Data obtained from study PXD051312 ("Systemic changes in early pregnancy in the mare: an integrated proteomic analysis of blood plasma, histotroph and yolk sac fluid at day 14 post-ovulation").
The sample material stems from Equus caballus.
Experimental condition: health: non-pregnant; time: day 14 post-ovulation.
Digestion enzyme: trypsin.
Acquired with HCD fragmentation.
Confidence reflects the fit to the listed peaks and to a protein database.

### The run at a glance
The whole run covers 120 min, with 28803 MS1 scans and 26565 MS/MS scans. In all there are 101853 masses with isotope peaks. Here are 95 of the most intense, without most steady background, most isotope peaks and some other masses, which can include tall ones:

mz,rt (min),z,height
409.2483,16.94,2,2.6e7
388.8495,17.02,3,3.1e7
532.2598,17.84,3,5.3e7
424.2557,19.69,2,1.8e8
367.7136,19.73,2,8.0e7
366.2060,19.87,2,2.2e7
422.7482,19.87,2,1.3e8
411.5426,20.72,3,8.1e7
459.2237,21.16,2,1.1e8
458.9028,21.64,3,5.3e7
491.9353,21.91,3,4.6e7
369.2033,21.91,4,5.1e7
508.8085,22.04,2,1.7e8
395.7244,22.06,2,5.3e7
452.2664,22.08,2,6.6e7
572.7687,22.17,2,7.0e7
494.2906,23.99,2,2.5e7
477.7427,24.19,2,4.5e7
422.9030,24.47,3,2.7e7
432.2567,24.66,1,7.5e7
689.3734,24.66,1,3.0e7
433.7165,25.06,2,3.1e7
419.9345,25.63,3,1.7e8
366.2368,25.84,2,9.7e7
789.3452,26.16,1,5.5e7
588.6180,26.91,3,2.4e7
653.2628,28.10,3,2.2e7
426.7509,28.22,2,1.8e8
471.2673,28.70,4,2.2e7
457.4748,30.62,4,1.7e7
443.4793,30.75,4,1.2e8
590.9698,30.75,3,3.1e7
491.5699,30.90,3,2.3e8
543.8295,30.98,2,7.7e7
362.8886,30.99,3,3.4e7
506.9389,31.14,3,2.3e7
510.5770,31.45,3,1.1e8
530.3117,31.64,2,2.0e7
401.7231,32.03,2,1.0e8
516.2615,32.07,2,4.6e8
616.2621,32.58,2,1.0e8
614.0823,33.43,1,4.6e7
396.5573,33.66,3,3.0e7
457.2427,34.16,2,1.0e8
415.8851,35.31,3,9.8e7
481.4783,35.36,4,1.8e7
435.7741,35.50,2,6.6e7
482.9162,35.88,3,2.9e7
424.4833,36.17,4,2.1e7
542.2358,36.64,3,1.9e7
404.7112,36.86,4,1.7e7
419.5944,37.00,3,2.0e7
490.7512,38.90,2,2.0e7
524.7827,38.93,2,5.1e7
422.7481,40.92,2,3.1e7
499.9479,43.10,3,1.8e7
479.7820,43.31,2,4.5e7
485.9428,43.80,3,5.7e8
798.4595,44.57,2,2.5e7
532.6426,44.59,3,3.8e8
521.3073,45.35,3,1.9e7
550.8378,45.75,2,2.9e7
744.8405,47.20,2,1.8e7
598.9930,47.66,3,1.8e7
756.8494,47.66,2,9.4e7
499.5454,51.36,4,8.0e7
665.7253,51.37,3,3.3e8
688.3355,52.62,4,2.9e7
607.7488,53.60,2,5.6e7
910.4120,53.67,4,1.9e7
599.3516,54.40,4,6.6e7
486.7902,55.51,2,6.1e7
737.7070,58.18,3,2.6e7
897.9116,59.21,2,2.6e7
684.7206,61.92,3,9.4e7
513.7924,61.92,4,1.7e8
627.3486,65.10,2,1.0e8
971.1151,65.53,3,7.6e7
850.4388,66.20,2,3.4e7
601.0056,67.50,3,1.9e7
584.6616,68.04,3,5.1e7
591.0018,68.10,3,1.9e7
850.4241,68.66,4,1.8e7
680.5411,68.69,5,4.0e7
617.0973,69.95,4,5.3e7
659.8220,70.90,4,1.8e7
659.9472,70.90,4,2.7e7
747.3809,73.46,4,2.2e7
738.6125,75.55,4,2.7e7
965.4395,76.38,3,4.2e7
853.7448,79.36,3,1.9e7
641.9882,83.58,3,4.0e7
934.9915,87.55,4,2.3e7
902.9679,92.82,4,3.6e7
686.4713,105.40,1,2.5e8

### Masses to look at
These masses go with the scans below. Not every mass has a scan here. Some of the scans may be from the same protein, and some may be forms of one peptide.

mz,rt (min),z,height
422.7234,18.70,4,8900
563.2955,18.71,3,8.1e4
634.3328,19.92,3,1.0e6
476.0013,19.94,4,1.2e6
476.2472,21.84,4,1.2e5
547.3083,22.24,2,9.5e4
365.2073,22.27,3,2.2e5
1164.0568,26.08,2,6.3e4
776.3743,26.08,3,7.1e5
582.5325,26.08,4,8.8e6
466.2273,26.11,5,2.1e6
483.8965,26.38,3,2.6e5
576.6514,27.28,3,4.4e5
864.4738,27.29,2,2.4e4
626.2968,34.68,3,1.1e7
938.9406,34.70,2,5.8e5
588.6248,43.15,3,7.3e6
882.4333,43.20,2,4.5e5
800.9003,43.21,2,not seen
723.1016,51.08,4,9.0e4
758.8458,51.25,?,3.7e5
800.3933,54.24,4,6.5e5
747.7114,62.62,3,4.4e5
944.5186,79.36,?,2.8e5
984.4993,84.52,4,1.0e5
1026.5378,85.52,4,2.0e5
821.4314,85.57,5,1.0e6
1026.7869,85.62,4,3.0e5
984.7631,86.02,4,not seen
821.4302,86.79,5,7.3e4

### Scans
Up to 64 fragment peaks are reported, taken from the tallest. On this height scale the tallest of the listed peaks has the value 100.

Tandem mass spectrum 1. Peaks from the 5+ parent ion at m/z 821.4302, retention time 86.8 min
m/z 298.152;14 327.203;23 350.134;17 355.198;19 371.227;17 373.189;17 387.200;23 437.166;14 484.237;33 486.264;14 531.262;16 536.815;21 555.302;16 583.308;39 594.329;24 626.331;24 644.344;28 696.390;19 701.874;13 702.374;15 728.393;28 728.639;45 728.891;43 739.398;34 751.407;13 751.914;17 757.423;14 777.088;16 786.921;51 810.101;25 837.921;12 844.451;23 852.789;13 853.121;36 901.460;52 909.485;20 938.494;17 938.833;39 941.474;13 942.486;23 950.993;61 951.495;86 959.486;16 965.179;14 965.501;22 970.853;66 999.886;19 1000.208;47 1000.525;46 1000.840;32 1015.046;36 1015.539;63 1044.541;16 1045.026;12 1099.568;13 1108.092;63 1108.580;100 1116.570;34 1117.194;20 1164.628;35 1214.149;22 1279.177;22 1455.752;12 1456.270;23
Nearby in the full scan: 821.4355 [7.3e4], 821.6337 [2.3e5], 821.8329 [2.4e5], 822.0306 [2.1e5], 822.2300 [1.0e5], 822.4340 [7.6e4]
Interpreted peaks: 536.815 y9^2; 594.329 y10^2 +D; 701.874 y12^2 +TN; 751.407 y13^2 +V; 786.921 y14^2 +A; 901.460 y16^2 +ND; 950.993 y17^2 +V; 1015.046 y18^2 +K; 1108.092 y19^2 +W; 1164.628 y20^2 +I; 1214.149 y21^2 +V; 852.789 y22^3 +E; 909.485 y24^3 +GL; 938.494 y25^3 +S; 1455.752 y26^2 +P; 970.853 y26^3; 371.227 b4; 531.262 b5 +C(cam); 644.344 b6 +L; 757.423 b7 +I; 844.451 b8 +S; 959.486 b9 +D; 942.486 y17-17^2; 1099.568 y19-17^2; 626.331 b6-18; 941.474 b9-18; 350.134 int(SDF); 355.198 int(PSGL); 373.189 int(VC(cam)L); 437.166 int(SDFS); 484.237 int(PSGLE); 583.308 int(PSGLEV); 702.374 y12^2 M+1; 751.914 y13^2 M+1; 853.121 y22^3 M+1; 938.833 y25^3 M+1; 951.495 y17^2 M+1
ID: ATVVC(cam)LISDFSPSGLEVIWKVNDAVTNDRVQTTRPSK - secure
From: Immmunoglobulin lambda light chain variable region (IGL, A0A0A1E933)

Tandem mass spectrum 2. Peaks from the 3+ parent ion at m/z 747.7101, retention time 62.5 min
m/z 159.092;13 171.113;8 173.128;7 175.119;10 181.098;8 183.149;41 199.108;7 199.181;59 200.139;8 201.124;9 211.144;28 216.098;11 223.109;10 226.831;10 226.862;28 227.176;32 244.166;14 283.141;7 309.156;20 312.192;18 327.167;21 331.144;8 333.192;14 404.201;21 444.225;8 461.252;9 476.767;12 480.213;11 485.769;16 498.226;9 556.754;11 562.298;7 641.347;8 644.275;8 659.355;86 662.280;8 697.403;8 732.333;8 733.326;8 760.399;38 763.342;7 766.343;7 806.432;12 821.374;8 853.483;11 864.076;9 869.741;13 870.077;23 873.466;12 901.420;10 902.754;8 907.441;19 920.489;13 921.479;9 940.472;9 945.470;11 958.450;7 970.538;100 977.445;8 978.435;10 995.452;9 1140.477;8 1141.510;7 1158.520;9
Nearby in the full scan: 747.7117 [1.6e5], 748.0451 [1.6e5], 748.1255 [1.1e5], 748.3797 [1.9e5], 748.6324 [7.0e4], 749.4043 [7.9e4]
Interpreted peaks: 333.192 y2 +WK; 461.252 y3 +Q; 562.298 y4 +T; 659.355 y5 +P; 760.399 y6 +T; 970.538 y8 +PL; 485.769 y8^2; 216.098 b2 +QS; 821.374 b8; 995.452 b10 +SS; 498.226 b10^2; 1158.520 b11 +Y; 444.225 y3-17; 641.347 y5-18; 476.767 y8-18^2; 662.280 b6-17; 732.333 b7-18; 733.326 b7-17; 977.445 b10-18; 171.113 int(TP-28); 181.098 int(TP-18); 183.149 int(LP-28); 199.108 int(TP); 211.144 int(LP); 309.156 int(PTQ-18); 312.192 int(PLT); 327.167 int(PTQ); 159.092 Imm-W
ID: QSN(deam)GKYAASSYLPLTPTQWK - probable
From: Immmunoglobulin lambda light chain variable region (IGL, A0A0A1E487)

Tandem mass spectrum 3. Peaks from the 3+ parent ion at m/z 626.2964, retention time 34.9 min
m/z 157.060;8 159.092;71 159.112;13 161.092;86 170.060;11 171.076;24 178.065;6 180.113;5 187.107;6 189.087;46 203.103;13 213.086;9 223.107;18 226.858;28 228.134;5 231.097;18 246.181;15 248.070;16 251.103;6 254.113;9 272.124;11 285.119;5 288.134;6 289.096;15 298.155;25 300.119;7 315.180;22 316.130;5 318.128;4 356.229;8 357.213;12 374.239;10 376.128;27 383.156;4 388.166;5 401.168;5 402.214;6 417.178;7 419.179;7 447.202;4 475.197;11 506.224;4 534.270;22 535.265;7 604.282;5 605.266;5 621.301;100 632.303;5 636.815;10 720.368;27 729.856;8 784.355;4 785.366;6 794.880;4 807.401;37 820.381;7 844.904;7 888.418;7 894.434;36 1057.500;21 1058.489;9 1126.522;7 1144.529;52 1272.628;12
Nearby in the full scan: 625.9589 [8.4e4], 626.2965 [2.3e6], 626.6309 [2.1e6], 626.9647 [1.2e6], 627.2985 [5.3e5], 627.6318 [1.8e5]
Interpreted peaks: 246.181 y2 +VK; 374.239 y3 +Q; 534.270 y4 +C(cam); 621.301 y5 +S; 720.368 y6 +V; 807.401 y7 +S; 894.434 y8 +S; 1057.500 y9 +Y; 1144.529 y10 +S; 1272.628 y11 +K; 636.815 y11^2; 729.856 y12^2 +W; 844.904 y14^2 +TE; 888.418 y15^2 +S; 189.087 b2 +TS; 419.179 b4 +TE; 820.381 b7 +WKS; 356.229 y3-18; 357.213 y3-17; 604.282 y5-17; 1126.522 y10-18; 785.366 y13-18^2; 171.076 b2-18; 272.124 b3-18; 401.168 b4-18; 161.092 a2; 159.112 int(SV-28); 187.107 int(SV); 203.103 int(TE-28); 213.086 int(TE-18); 223.107 int(SY-28); 228.134 int(QV); 231.097 int(TE); 248.070 int(SC(cam)); 251.103 int(SY); 288.134 int(EW-28); 289.096 int(C(cam)Q); 300.119 int(STE-18); 315.180 int(WK); 316.130 int(EW); 318.128 int(STE); 376.128 int(SC(cam)Q); 388.166 int(C(cam)QV); 402.214 int(WKS); 417.178 int(TEW); 475.197 int(VSC(cam)Q); 159.092 Imm-W
ID: TSTEWKSYSSVSC(cam)QVK - secure
From: Immmunoglobulin lambda light chain variable region (IGL, A0A0A1E933)

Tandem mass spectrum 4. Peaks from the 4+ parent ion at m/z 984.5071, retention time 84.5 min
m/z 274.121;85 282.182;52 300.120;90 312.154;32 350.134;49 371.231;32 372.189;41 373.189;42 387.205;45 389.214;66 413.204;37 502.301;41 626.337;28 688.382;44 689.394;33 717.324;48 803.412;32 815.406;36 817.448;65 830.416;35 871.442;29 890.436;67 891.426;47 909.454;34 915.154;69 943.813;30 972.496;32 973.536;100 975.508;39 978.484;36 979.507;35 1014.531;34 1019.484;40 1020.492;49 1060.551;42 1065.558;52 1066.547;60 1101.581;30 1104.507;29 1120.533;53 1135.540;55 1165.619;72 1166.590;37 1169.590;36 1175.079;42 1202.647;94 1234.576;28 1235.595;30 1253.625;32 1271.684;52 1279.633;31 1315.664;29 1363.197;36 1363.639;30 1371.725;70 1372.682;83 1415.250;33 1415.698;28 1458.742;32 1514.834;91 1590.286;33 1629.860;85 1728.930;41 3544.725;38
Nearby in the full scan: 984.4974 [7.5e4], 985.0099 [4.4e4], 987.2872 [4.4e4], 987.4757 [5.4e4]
Interpreted peaks: 689.394 y6; 817.448 y7 +Q; 973.536 y9 +GV; 1101.581 y10 +Q; 1202.647 y11 +T; 1514.834 y15; 1629.860 y16 +N(deam); 1728.930 y17 +V; 1065.558 y20^2 +SWK; 1165.619 y22^2 +TV; 1371.725 y26^2; 1415.250 y27^2 +S; 943.813 y27^3; 371.231 b4; 1363.197 y26-17^2; 626.337 b6-18; 300.120 int(PSD); 350.134 int(SDF); 373.189 int(VC(cam)L); 387.205 int(C(cam)LI); 413.204 int(PSDL)
ID: ATVVC(cam)LISDFSPSDLTVSWKVN(deam)GAAITQGVQTTRPSK - probable
From: Immmunoglobulin lambda light chain variable region (IGL, A0A0A1E487)

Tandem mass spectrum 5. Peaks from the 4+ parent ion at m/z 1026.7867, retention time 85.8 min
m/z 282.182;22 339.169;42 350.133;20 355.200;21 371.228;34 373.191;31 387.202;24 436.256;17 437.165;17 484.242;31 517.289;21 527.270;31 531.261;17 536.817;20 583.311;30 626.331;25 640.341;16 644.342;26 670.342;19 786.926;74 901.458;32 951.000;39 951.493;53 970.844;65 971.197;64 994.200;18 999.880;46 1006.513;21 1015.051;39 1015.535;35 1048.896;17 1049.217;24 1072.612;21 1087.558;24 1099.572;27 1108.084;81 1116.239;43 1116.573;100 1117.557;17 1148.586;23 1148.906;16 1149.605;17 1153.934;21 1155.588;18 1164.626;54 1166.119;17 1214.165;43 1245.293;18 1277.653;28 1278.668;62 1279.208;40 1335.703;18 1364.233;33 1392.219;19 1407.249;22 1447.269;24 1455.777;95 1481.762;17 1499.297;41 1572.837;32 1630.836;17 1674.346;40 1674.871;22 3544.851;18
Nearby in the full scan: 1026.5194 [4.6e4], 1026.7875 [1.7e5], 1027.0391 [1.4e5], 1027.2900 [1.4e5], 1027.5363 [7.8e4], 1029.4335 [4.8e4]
Interpreted peaks: 1072.612 y9; 536.817 y9^2; 1572.837 y14; 786.926 y14^2; 901.458 y16^2 +ND; 951.000 y17^2 +V; 1015.051 y18^2 +K; 1108.084 y19^2 +W; 1164.626 y20^2 +I; 1214.165 y21^2 +V; 1278.668 y22^2 +E; 1407.249 y25^2 +SGL; 1455.777 y26^2 +P; 970.844 y26^3; 1499.297 y27^2 +S; 999.880 y27^3; 1048.896 y28^3 +F; 1116.239 y30^3 +SD; 1153.934 y31^3 +I; 371.228 b4; 531.261 b5 +C(cam); 644.342 b6 +L; 1006.513 y18-17^2; 1099.572 y19-17^2; 1447.269 y26-17^2; 626.331 b6-18; 350.133 int(SDF); 355.200 int(PSGL); 373.191 int(VC(cam)L); 437.165 int(SDFS); 484.242 int(PSGLE); 583.311 int(PSGLEV); 951.493 y17^2 M+1; 1116.573 y30^3 M+1
ID: ATVVC(cam)LISDFSPSGLEVIWKVNDAVTNDRVQTTRPSK picked at isotope +1 - probable
From: Immmunoglobulin lambda light chain variable region (IGL, A0A0A1E933)

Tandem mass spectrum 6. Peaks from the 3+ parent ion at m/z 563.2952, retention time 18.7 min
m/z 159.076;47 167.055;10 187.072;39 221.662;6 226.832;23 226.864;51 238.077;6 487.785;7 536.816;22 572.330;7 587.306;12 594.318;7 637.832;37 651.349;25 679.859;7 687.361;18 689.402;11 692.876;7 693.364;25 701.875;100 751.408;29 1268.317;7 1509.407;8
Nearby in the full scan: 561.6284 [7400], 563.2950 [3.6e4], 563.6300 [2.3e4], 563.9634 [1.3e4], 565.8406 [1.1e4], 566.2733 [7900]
Compared with scan 1, this peptide measures about 2415.25 Da lighter. The peaks in common include scan 1's y9^2, y12^2 and y13^2.
Interpreted peaks: 689.402 y6; 536.816 y9^2 +RVQ; 651.349 y11^2 +ND; 701.875 y12^2 +T; 751.408 y13^2 +V; 187.072 b2 +DA; 692.876 y12-18^2; 693.364 y12-17^2; 159.076 a2
ID: DAVTNDRVQTTRPSK - probable
From: Immmunoglobulin lambda light chain variable region (IGL, A0A0A1E933)

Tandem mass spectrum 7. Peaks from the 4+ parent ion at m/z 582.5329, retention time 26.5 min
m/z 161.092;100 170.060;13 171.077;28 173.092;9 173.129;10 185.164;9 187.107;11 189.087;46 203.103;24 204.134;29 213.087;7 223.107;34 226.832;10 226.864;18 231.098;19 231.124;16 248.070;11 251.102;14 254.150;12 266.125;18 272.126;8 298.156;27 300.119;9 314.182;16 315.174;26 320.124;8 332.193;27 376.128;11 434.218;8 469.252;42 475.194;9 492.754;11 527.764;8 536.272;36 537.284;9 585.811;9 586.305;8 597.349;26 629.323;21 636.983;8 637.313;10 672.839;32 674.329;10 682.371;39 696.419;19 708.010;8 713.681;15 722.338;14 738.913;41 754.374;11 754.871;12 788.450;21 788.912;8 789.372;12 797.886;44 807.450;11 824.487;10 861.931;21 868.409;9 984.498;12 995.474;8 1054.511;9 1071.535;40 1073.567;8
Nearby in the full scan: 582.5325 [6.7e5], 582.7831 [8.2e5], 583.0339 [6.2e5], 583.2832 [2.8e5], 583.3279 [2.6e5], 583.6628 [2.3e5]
Compared with scan 3, this peptide measures about 450.24 Da heavier. Recurring here: that scan's b2. Shifted by that mass, divided by the ion's charge: that scan's y2 to 696.419 (y6 here), y4 to 984.498 (y8 here), y5 to 1071.535 (y9 here), y11^2 to 861.931 (y15^2 here).
Interpreted peaks: 204.134 y2 +GK; 332.193 y3 +Q; 469.252 y4 +H; 597.349 y5 +K; 696.419 y6 +V; 984.498 y8 +C(cam)Q; 492.754 y8^2; 1071.535 y9 +S; 536.272 y9^2; 585.811 y10^2 +V; 629.323 y11^2 +S; 672.839 y12^2 +S; 754.374 y13^2 +Y; 797.886 y14^2 +S; 861.931 y15^2 +K; 636.983 y16^3 +W; 713.681 y18^3 +TE; 189.087 b2 +TS; 187.107 y2-17; 314.182 y3-18; 807.450 y7-17; 1054.511 y9-17; 527.764 y9-17^2; 789.372 y14-17^2; 171.077 b2-18; 272.126 b3-18; 161.092 a2; 203.103 int(TE-28); 213.087 int(TE-18); 223.107 int(SY-28); 231.098 int(TE); 248.070 int(SC(cam)); 251.102 int(SY); 266.125 int(HQ); 376.128 int(SC(cam)Q); 475.194 int(VSC(cam)Q); 637.313 y16^3 M+1; 754.871 y13^2 M+1
ID: TSTEWKSYSSVSC(cam)QVKHQGK - secure
From: Immmunoglobulin lambda light chain variable region (IGL, A0A0A1E933)

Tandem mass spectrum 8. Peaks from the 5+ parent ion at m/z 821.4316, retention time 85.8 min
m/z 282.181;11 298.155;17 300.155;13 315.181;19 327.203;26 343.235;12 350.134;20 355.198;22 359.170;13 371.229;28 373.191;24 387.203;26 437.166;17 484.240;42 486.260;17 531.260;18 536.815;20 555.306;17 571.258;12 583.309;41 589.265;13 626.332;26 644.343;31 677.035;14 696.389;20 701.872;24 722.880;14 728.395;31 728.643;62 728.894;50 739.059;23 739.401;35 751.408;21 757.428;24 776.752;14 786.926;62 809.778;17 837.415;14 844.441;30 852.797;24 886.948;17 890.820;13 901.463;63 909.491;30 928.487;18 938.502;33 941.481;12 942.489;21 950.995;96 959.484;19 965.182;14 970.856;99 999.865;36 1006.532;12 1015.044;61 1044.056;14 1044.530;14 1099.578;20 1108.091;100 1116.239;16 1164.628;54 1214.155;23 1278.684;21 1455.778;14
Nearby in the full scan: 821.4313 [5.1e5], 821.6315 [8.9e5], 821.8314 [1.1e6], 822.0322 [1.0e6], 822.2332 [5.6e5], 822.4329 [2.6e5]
Same precursor as scan 1. Recurring here: that scan's y19^2, y20^2, y21^2, y22^3, y24^3, y25^3, y26^2 and y26^3.
Interpreted peaks: 536.815 y9^2; 701.872 y12^2 +TND; 751.408 y13^2 +V; 786.926 y14^2 +A; 844.441 y15^2 +D; 901.463 y16^2 +N; 950.995 y17^2 +V; 1015.044 y18^2 +K; 677.035 y18^3; 1108.091 y19^2 +W; 739.059 y19^3; 1164.628 y20^2 +I; 776.752 y20^3; 1214.155 y21^2 +V; 809.778 y21^3; 1278.684 y22^2 +E; 852.797 y22^3; 909.491 y24^3 +GL; 938.502 y25^3 +S; 1455.778 y26^2 +P; 970.856 y26^3; 999.865 y27^3 +S; 1116.239 y30^3 +SDF; 371.229 b4; 531.260 b5 +C(cam); 644.343 b6 +L; 757.428 b7 +I; 959.484 b9 +SD; 942.489 y17-17^2; 1006.532 y18-17^2; 1099.578 y19-17^2; 626.332 b6-18; 941.481 b9-18; 343.235 a4; 300.155 int(GLE); 315.181 int(WK); 350.134 int(SDF); 355.198 int(PSGL); 373.191 int(VC(cam)L); 437.166 int(SDFS); 484.240 int(PSGLE); 583.309 int(PSGLEV)
ID: ATVVC(cam)LISDFSPSGLEVIWKVNDAVTNDRVQTTRPSK - secure
From: Immmunoglobulin lambda light chain variable region (IGL, A0A0A1E933)

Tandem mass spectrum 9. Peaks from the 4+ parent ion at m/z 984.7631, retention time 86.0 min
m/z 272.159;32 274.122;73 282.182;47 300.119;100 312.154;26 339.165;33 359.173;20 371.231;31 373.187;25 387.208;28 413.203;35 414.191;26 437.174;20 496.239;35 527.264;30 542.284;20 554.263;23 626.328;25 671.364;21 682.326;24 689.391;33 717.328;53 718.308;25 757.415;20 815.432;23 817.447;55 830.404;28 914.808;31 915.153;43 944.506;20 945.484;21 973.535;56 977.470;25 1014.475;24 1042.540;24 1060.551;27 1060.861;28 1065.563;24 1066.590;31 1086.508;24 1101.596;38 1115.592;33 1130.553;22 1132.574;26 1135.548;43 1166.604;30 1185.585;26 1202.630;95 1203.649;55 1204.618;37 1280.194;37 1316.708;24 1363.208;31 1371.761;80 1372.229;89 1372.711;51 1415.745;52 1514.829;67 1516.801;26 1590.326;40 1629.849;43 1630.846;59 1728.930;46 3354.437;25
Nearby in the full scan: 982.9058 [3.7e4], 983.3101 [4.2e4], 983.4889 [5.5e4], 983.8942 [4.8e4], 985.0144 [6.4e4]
Interpreted peaks: 689.391 y6; 817.447 y7 +Q; 973.535 y9 +GV; 1101.596 y10 +Q; 1202.630 y11 +T; 1514.829 y15; 1629.849 y16 +N(deam); 815.432 y16^2; 1728.930 y17 +V; 1065.563 y20^2 +SWK; 914.808 y26^3; 272.159 b3 +ATV; 371.231 b4 +V; 757.415 b7 +C(cam)LI; 1363.208 y26-17^2; 626.328 b6-18; 300.119 int(PSD); 359.173 int(VVC(cam)); 373.187 int(VC(cam)L); 413.203 int(PSDL); 1630.846 y16 M+1
ID: ATVVC(cam)LISDFSPSDLTVSWKVN(deam)GAAITQGVQTTRPSK picked at isotope +1 - probable
From: Immmunoglobulin lambda light chain variable region (IGL, A0A0A1E487)

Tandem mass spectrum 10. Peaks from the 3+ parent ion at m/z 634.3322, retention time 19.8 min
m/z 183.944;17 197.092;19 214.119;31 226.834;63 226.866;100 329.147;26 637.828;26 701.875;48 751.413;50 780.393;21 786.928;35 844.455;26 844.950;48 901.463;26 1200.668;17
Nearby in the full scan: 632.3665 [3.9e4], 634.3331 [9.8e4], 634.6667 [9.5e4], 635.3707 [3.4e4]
Compared with scan 1, this peptide measures about 2202.14 Da lighter. Shared peaks include that scan's y12^2, y13^2, y14^2 and y16^2.
Interpreted peaks: 701.875 y12^2; 751.413 y13^2 +V; 786.928 y14^2 +A; 901.463 y16^2 +ND; 214.119 b2 +VN; 329.147 b3 +D; 197.092 b2-17
ID: VNDAVTNDRVQTTRPSK - probable
From: Immmunoglobulin lambda light chain variable region (IGL, A0A0A1E933)

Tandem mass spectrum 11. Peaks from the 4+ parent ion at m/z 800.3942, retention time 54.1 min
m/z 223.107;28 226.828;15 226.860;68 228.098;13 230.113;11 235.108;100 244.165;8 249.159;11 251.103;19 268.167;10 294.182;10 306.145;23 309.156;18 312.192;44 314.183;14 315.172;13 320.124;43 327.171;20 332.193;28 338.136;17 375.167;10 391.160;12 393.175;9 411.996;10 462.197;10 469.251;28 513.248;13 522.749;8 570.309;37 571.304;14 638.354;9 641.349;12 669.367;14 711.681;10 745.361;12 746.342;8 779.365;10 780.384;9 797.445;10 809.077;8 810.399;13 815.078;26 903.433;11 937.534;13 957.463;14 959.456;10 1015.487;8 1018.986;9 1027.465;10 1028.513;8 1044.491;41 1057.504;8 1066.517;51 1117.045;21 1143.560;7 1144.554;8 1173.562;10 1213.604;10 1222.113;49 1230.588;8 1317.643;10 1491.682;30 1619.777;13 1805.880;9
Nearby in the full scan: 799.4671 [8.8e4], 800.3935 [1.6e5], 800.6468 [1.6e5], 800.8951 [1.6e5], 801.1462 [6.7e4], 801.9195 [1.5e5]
Interpreted peaks: 332.193 y3 +QGK; 469.251 y4 +H; 570.309 y5 +T; 669.367 y6 +V; 957.463 y8 +C(cam)Q; 1044.491 y9 +S; 522.749 y9^2; 1143.560 y10 +V; 1230.588 y11 +S; 1317.643 y12 +S; 1491.682 y14 +SS; 746.342 y14^2; 1619.777 y15 +K; 810.399 y15^2; 1805.880 y16 +W; 903.433 y16^2; 1066.517 y19^2 +PTQ; 1117.045 y20^2 +T; 1173.562 y21^2 +L; 1222.113 y22^2 +P; 815.078 y22^3; 235.108 b2 +YA; 306.145 b3 +A; 393.175 b4 +S; 1028.513 b19^2; 314.183 y3-18; 315.172 y3-17; 1027.465 y9-17; 1057.504 y19-18^2; 1213.604 y22-17^2; 375.167 b4-18; 462.197 b5-18; 223.107 int(SY-28); 230.113 int(TQ); 251.103 int(SY); 294.182 int(PLT-18); 312.192 int(PLT); 320.124 int(SSY-18); 338.136 int(SSY); 513.248 int(PTQW); 638.354 int(PLTPTQ); 1144.554 y10 M+1
ID: YAASSYLPLTPTQWKSSSSVSC(cam)QVTHQGK - secure
From: Immmunoglobulin lambda light chain variable region (IGL, A0A0A1E487)

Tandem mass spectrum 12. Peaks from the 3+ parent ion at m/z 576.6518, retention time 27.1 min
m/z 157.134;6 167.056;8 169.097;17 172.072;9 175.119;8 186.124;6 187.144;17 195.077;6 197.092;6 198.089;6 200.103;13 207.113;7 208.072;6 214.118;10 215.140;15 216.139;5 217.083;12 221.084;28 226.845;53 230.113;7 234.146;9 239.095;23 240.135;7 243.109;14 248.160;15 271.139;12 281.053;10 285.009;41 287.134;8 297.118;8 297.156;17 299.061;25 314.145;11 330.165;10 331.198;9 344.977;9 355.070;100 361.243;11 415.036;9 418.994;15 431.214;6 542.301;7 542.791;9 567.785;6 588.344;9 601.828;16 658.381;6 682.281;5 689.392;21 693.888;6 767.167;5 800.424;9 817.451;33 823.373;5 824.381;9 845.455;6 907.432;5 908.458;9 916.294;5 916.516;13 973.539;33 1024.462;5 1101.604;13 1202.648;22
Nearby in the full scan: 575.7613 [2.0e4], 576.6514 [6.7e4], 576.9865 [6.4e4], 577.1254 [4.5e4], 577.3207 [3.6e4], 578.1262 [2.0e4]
Relative to scan 4, the neutral mass is about 2207.07 Da lighter. Recurring here: scan 4's y6, y7, y9, y10 and y11.
Interpreted peaks: 234.146 y2 +SK; 331.198 y3 +P; 588.344 y5 +TR; 689.392 y6 +T; 817.451 y7 +Q; 916.516 y8 +V; 973.539 y9 +G; 1101.604 y10 +Q; 1202.648 y11 +T; 601.828 y11^2; 693.888 y13^2 +AI; 214.118 b2 +VN; 271.139 b3 +G; 800.424 y7-17; 542.301 y10-18^2; 542.791 y10-17^2; 197.092 b2-17; 186.124 a2; 200.103 int(GAA); 243.109 int(NGA); 287.134 int(TQG); 314.145 int(NGAA)
ID: VNGAAITQGVQTTRPSK - secure
From: Immmunoglobulin lambda light chain variable region (IGL, A0A0A1E487)

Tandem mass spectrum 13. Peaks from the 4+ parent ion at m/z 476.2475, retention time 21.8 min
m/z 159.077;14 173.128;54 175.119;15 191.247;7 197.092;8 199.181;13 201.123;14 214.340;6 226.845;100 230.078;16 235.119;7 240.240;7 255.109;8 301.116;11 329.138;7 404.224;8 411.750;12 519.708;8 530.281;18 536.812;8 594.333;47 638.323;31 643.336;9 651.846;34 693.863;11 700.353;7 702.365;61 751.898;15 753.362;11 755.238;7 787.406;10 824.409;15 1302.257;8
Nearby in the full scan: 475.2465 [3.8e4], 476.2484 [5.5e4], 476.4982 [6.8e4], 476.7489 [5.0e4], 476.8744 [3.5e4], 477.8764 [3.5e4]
Relative to scan 10, this peptide measures about 0.99 Da heavier. Shifted by that mass, divided by the ion's charge: that scan's y12^2 to 702.365, y13^2 to 751.898, y14^2 to 787.406.
Interpreted peaks: 536.812 y9^2; 594.333 y10^2 +D; 651.846 y11^2 +N(deam); 702.365 y12^2 +T; 751.898 y13^2 +V; 787.406 y14^2 +A; 643.336 y11-17^2; 693.863 y12-17^2; 197.092 b2-17; 301.116 int(NDA)
ID: VNDAVTN(deam)DRVQTTRPSK - probable
From: Immmunoglobulin lambda light chain variable region (IGL, A0A0A1E933)

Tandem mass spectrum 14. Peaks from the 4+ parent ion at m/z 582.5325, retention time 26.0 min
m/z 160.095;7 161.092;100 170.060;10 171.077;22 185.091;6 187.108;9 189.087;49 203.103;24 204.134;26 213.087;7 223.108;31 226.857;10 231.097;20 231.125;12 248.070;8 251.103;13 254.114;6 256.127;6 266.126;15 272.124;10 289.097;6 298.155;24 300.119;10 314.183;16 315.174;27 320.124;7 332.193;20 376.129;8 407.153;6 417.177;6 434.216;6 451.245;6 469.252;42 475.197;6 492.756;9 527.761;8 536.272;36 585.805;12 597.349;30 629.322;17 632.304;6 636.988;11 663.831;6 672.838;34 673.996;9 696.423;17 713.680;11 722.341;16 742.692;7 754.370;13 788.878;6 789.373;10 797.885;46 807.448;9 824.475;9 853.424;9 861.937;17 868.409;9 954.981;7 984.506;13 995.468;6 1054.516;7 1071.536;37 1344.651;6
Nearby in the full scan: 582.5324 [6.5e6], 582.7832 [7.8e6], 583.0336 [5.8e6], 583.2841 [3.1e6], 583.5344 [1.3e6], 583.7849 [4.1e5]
Same precursor as scan 7. The peaks in common include scan 7's y10^2, y11^2, y12^2, y13^2, y14^2, y15^2, y16^3 and y18^3.
Interpreted peaks: 204.134 y2 +GK; 332.193 y3 +Q; 469.252 y4 +H; 597.349 y5 +K; 824.475 y7 +QV; 984.506 y8 +C(cam); 492.756 y8^2; 1071.536 y9 +S; 536.272 y9^2; 585.805 y10^2 +V; 629.322 y11^2 +S; 672.838 y12^2 +S; 754.370 y13^2 +Y; 797.885 y14^2 +S; 861.937 y15^2 +K; 954.981 y16^2 +W; 636.988 y16^3; 713.680 y18^3 +TE; 742.692 y19^3 +S; 189.087 b2 +TS; 187.108 y2-17; 314.183 y3-18; 807.448 y7-17; 1054.516 y9-17; 527.761 y9-17^2; 663.831 y12-18^2; 788.878 y14-18^2; 789.373 y14-17^2; 853.424 y15-17^2; 171.077 b2-18; 272.124 b3-18; 161.092 a2; 203.103 int(TE-28); 213.087 int(TE-18); 223.108 int(SY-28); 231.097 int(TE); 248.070 int(SC(cam)); 251.103 int(SY); 266.126 int(HQ); 289.097 int(C(cam)Q); 376.129 int(SC(cam)Q); 417.177 int(TEW); 475.197 int(VSC(cam)Q)
ID: TSTEWKSYSSVSC(cam)QVKHQGK - secure
From: Immmunoglobulin lambda light chain variable region (IGL, A0A0A1E933)

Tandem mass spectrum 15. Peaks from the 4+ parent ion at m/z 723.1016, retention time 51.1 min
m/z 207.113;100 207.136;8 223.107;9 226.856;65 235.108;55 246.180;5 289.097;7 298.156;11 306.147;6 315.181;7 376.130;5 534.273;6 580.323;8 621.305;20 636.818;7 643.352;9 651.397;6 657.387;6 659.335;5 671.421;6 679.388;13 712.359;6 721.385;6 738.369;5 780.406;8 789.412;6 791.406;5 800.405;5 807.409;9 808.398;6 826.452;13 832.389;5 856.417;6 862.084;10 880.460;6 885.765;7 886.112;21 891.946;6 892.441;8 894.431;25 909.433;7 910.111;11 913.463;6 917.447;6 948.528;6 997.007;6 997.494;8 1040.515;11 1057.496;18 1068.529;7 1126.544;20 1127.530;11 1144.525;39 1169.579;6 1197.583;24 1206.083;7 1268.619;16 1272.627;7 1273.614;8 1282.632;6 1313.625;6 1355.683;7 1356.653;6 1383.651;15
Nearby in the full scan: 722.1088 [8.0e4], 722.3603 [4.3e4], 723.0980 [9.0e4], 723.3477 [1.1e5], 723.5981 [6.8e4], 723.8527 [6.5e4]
Relative to scan 3, this peptide measures about 1012.51 Da heavier. Shared peaks include that scan's y4, y5, y7, y8, y9, y10, y11 and y11^2.
Interpreted peaks: 246.180 y2 +VK; 534.273 y4 +C(cam)Q; 621.305 y5 +S; 807.409 y7 +SV; 894.431 y8 +S; 1057.496 y9 +Y; 1144.525 y10 +S; 1272.627 y11 +K; 636.818 y11^2; 862.084 y22^3; 885.765 y23^3 +A; 909.433 y24^3 +A; 235.108 b2 +YA; 306.147 b3 +A; 1126.544 b20-17^2; 207.113 a2; 289.097 int(C(cam)Q); 315.181 int(WK); 376.130 int(SC(cam)Q)
ID: YAASSYLTRTSTEWKSYSSVSC(cam)QVK - probable
From: Immmunoglobulin lambda light chain variable region (IGL, A0A0A1E933)

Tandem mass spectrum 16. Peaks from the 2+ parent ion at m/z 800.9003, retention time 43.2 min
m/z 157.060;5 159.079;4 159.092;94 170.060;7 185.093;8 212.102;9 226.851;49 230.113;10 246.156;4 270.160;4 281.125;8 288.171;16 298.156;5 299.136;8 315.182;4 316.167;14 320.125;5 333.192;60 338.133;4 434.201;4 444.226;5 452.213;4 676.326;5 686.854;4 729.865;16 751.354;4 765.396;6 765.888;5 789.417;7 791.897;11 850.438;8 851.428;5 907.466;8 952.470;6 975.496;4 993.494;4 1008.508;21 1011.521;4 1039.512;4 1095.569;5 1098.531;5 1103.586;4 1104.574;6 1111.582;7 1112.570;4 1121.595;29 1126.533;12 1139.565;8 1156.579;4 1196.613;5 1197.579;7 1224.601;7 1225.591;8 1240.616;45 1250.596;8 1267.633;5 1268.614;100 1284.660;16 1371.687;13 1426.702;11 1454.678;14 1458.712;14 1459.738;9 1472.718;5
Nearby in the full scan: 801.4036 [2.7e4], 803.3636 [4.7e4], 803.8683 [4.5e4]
Interpreted peaks: 333.192 y2 +WK; 751.354 y6; 907.466 y7 +R; 1008.508 y8 +T; 1121.595 y9 +L; 1284.660 y10 +Y; 1371.687 y11 +S; 1458.712 y12 +S; 729.865 y12^2; 230.113 b3 +AAS; 850.438 b8; 1139.565 b11 +TST; 1268.614 b12 +E; 1454.678 b13 +W; 315.182 y2-18; 316.167 y2-17; 444.226 y3-18; 1103.586 y9-18; 1104.574 y9-17; 1267.633 y10-17; 212.102 b3-18; 299.136 b4-18; 676.326 b7-18; 1250.596 b12-18; 1240.616 a12; 1426.702 a13; 791.897 prec-18^2; 320.125 int(SSY-18); 338.133 int(SSY); 159.092 Imm-W
ID: AASSYLTRTSTEWK - secure
From: Immmunoglobulin lambda light chain variable region (IGL, A0A0A1E933)

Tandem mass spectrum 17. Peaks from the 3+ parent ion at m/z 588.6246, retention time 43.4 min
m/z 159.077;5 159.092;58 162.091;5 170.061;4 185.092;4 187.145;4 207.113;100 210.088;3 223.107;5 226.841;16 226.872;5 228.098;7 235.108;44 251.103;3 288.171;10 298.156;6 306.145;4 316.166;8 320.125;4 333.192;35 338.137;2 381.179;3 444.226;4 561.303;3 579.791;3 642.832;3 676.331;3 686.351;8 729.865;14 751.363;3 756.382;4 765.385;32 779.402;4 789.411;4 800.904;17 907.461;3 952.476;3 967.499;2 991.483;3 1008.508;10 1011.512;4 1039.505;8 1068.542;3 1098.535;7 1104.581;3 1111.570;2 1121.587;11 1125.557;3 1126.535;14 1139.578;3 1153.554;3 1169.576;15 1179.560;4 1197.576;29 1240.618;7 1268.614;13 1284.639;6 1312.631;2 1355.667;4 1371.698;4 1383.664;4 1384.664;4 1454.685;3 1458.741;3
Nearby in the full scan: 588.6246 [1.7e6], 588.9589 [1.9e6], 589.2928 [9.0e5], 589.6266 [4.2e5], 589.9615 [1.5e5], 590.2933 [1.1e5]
Relative to scan 16, the neutral mass is about 163.07 Da heavier. Recurring here: scan 16's y2, y6, y7, y8, y9, y11 and y12^2.
Interpreted peaks: 333.192 y2 +WK; 751.363 y6; 907.461 y7 +R; 1008.508 y8 +T; 1121.587 y9 +L; 561.303 y9^2; 642.832 y10^2 +Y; 1371.698 y11 +S; 686.351 y11^2; 729.865 y12^2 +S; 765.385 y13^2 +A; 800.904 y14^2 +A; 235.108 b2 +YA; 306.145 b3 +A; 316.166 y2-17; 444.226 y3-18; 223.107 y3-17^2; 991.483 y8-17; 756.382 y13-18^2; 207.113 a2; 159.077 int(AS); 251.103 int(SY); 320.125 int(SSY-18); 338.137 int(SSY); 159.092 Imm-W
ID: YAASSYLTRTSTEWK - secure
From: Immmunoglobulin lambda light chain variable region (IGL, A0A0A1E933)

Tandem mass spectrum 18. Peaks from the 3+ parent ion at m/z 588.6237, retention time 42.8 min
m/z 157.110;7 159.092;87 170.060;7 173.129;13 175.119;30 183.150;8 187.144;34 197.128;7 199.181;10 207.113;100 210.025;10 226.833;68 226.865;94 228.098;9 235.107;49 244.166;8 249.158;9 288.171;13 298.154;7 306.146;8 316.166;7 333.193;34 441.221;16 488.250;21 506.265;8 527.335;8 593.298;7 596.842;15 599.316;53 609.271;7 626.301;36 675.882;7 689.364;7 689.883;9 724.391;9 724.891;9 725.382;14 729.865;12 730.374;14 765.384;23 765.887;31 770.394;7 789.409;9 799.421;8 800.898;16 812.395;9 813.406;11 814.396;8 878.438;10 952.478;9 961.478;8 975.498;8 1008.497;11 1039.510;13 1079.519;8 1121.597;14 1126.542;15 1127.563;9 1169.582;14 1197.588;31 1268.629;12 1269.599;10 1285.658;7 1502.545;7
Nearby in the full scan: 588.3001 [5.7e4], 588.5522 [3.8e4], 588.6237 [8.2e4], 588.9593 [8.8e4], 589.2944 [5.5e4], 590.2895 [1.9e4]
Same precursor as scan 17. Shared peaks include scan 17's b2, b3, y2, y9, y12^2, y13^2 and y14^2.
Interpreted peaks: 333.193 y2 +WK; 1121.597 y9; 729.865 y12^2 +SSY; 765.384 y13^2 +A; 800.898 y14^2 +A; 235.107 b2 +YA; 306.146 b3 +A; 316.166 y2-17; 207.113 a2; 159.092 Imm-W; 765.887 y13^2 M+1
ID: YAASSYLTRTSTEWK - probable
From: Immmunoglobulin lambda light chain variable region (IGL, A0A0A1E933)
Apparently also in the isolation window: RVVEDPQRVLWC(cam)SVGQHER/4 at m/z 588.30, with 175.119 y1; 441.221 y3; 599.316 b5; 626.301 y5; 812.395 y7

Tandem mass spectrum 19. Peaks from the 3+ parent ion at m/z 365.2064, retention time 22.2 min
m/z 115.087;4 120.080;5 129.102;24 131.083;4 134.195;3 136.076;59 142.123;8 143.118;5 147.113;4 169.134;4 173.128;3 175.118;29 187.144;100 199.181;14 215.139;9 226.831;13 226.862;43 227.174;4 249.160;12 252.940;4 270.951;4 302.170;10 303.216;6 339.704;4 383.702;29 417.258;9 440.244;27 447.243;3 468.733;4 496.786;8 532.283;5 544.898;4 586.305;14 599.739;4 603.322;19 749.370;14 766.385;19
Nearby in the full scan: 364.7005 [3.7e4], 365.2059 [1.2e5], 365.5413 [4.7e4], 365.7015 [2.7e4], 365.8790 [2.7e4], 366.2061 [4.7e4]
Interpreted peaks: 175.118 y1 +R; 303.216 y2 +K; 417.258 y3 +N; 532.283 y4 +N(deam); 603.322 y5 +A; 766.385 y6 +Y; 383.702 y6^2; 440.244 y7^2 +I; 496.786 y8^2 +L; 215.139 b2 +TL; 586.305 y5-17; 749.370 y6-17; 187.144 a2; 199.181 int(LI-28); 227.174 int(LI); 136.076 Imm-Y
ID: TLIYAN(deam)NKR - probable or TLIYANN(deam)KR - outside chance
From: Immmunoglobulin lambda light chain variable region (IGL, A0A0A1E933)

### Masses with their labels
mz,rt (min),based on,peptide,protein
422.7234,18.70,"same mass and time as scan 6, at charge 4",DAVTNDRVQTTRPSK,IGL
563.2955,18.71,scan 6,DAVTNDRVQTTRPSK,IGL
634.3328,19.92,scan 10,VNDAVTNDRVQTTRPSK,IGL
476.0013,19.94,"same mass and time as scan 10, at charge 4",VNDAVTNDRVQTTRPSK,IGL
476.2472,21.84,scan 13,VNDAVTN(deam)DRVQTTRPSK,IGL
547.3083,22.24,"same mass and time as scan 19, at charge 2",TLIYAN(deam)NKR (site uncertain),IGL
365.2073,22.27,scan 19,TLIYAN(deam)NKR (site uncertain),IGL
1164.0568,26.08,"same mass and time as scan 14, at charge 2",TSTEWKSYSSVSC(cam)QVKHQGK,IGL
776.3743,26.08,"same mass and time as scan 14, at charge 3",TSTEWKSYSSVSC(cam)QVKHQGK,IGL
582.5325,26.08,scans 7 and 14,TSTEWKSYSSVSC(cam)QVKHQGK,IGL
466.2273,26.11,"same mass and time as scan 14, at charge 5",TSTEWKSYSSVSC(cam)QVKHQGK,IGL
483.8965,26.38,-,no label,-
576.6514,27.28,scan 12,VNGAAITQGVQTTRPSK,IGL
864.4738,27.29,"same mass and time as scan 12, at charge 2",VNGAAITQGVQTTRPSK,IGL
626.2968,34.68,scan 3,TSTEWKSYSSVSC(cam)QVK,IGL
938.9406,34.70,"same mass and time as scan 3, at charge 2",TSTEWKSYSSVSC(cam)QVK,IGL
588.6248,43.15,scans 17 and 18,YAASSYLTRTSTEWK,IGL
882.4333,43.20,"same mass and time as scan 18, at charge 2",YAASSYLTRTSTEWK,IGL
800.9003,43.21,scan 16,AASSYLTRTSTEWK,IGL
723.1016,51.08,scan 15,YAASSYLTRTSTEWKSYSSVSC(cam)QVK,IGL
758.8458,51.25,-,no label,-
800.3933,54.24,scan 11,YAASSYLPLTPTQWKSSSSVSC(cam)QVTHQGK,IGL
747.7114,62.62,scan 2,QSN(deam)GKYAASSYLPLTPTQWK,IGL
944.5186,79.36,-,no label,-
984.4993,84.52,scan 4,ATVVC(cam)LISDFSPSDLTVSWKVN(deam)GAAITQGVQTTRPSK,IGL
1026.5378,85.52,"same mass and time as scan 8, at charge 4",ATVVC(cam)LISDFSPSGLEVIWKVNDAVTNDRVQTTRPSK,IGL
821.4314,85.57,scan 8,ATVVC(cam)LISDFSPSGLEVIWKVNDAVTNDRVQTTRPSK,IGL
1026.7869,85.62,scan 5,ATVVC(cam)LISDFSPSGLEVIWKVNDAVTNDRVQTTRPSK picked at isotope +1,IGL
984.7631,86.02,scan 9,ATVVC(cam)LISDFSPSDLTVSWKVN(deam)GAAITQGVQTTRPSK picked at isotope +1,IGL
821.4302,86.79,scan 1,ATVVC(cam)LISDFSPSGLEVIWKVNDAVTNDRVQTTRPSK,IGL

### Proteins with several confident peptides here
- Scans 1, 3, 5, 6, 7, 8, 10, 13, 14, 15, 16, 17, 18 and 19: 9 peptides of Immmunoglobulin lambda light chain variable region (IGL, A0A0A1E933). These scans cover residues 64-72, 152-188 and 194-222 of its 223 residues.
- Scans 2, 4, 9, 11 and 12: 4 peptides of Immmunoglobulin lambda light chain variable region (IGL, A0A0A1E487). These scans cover residues 155-225 of its 226 residues.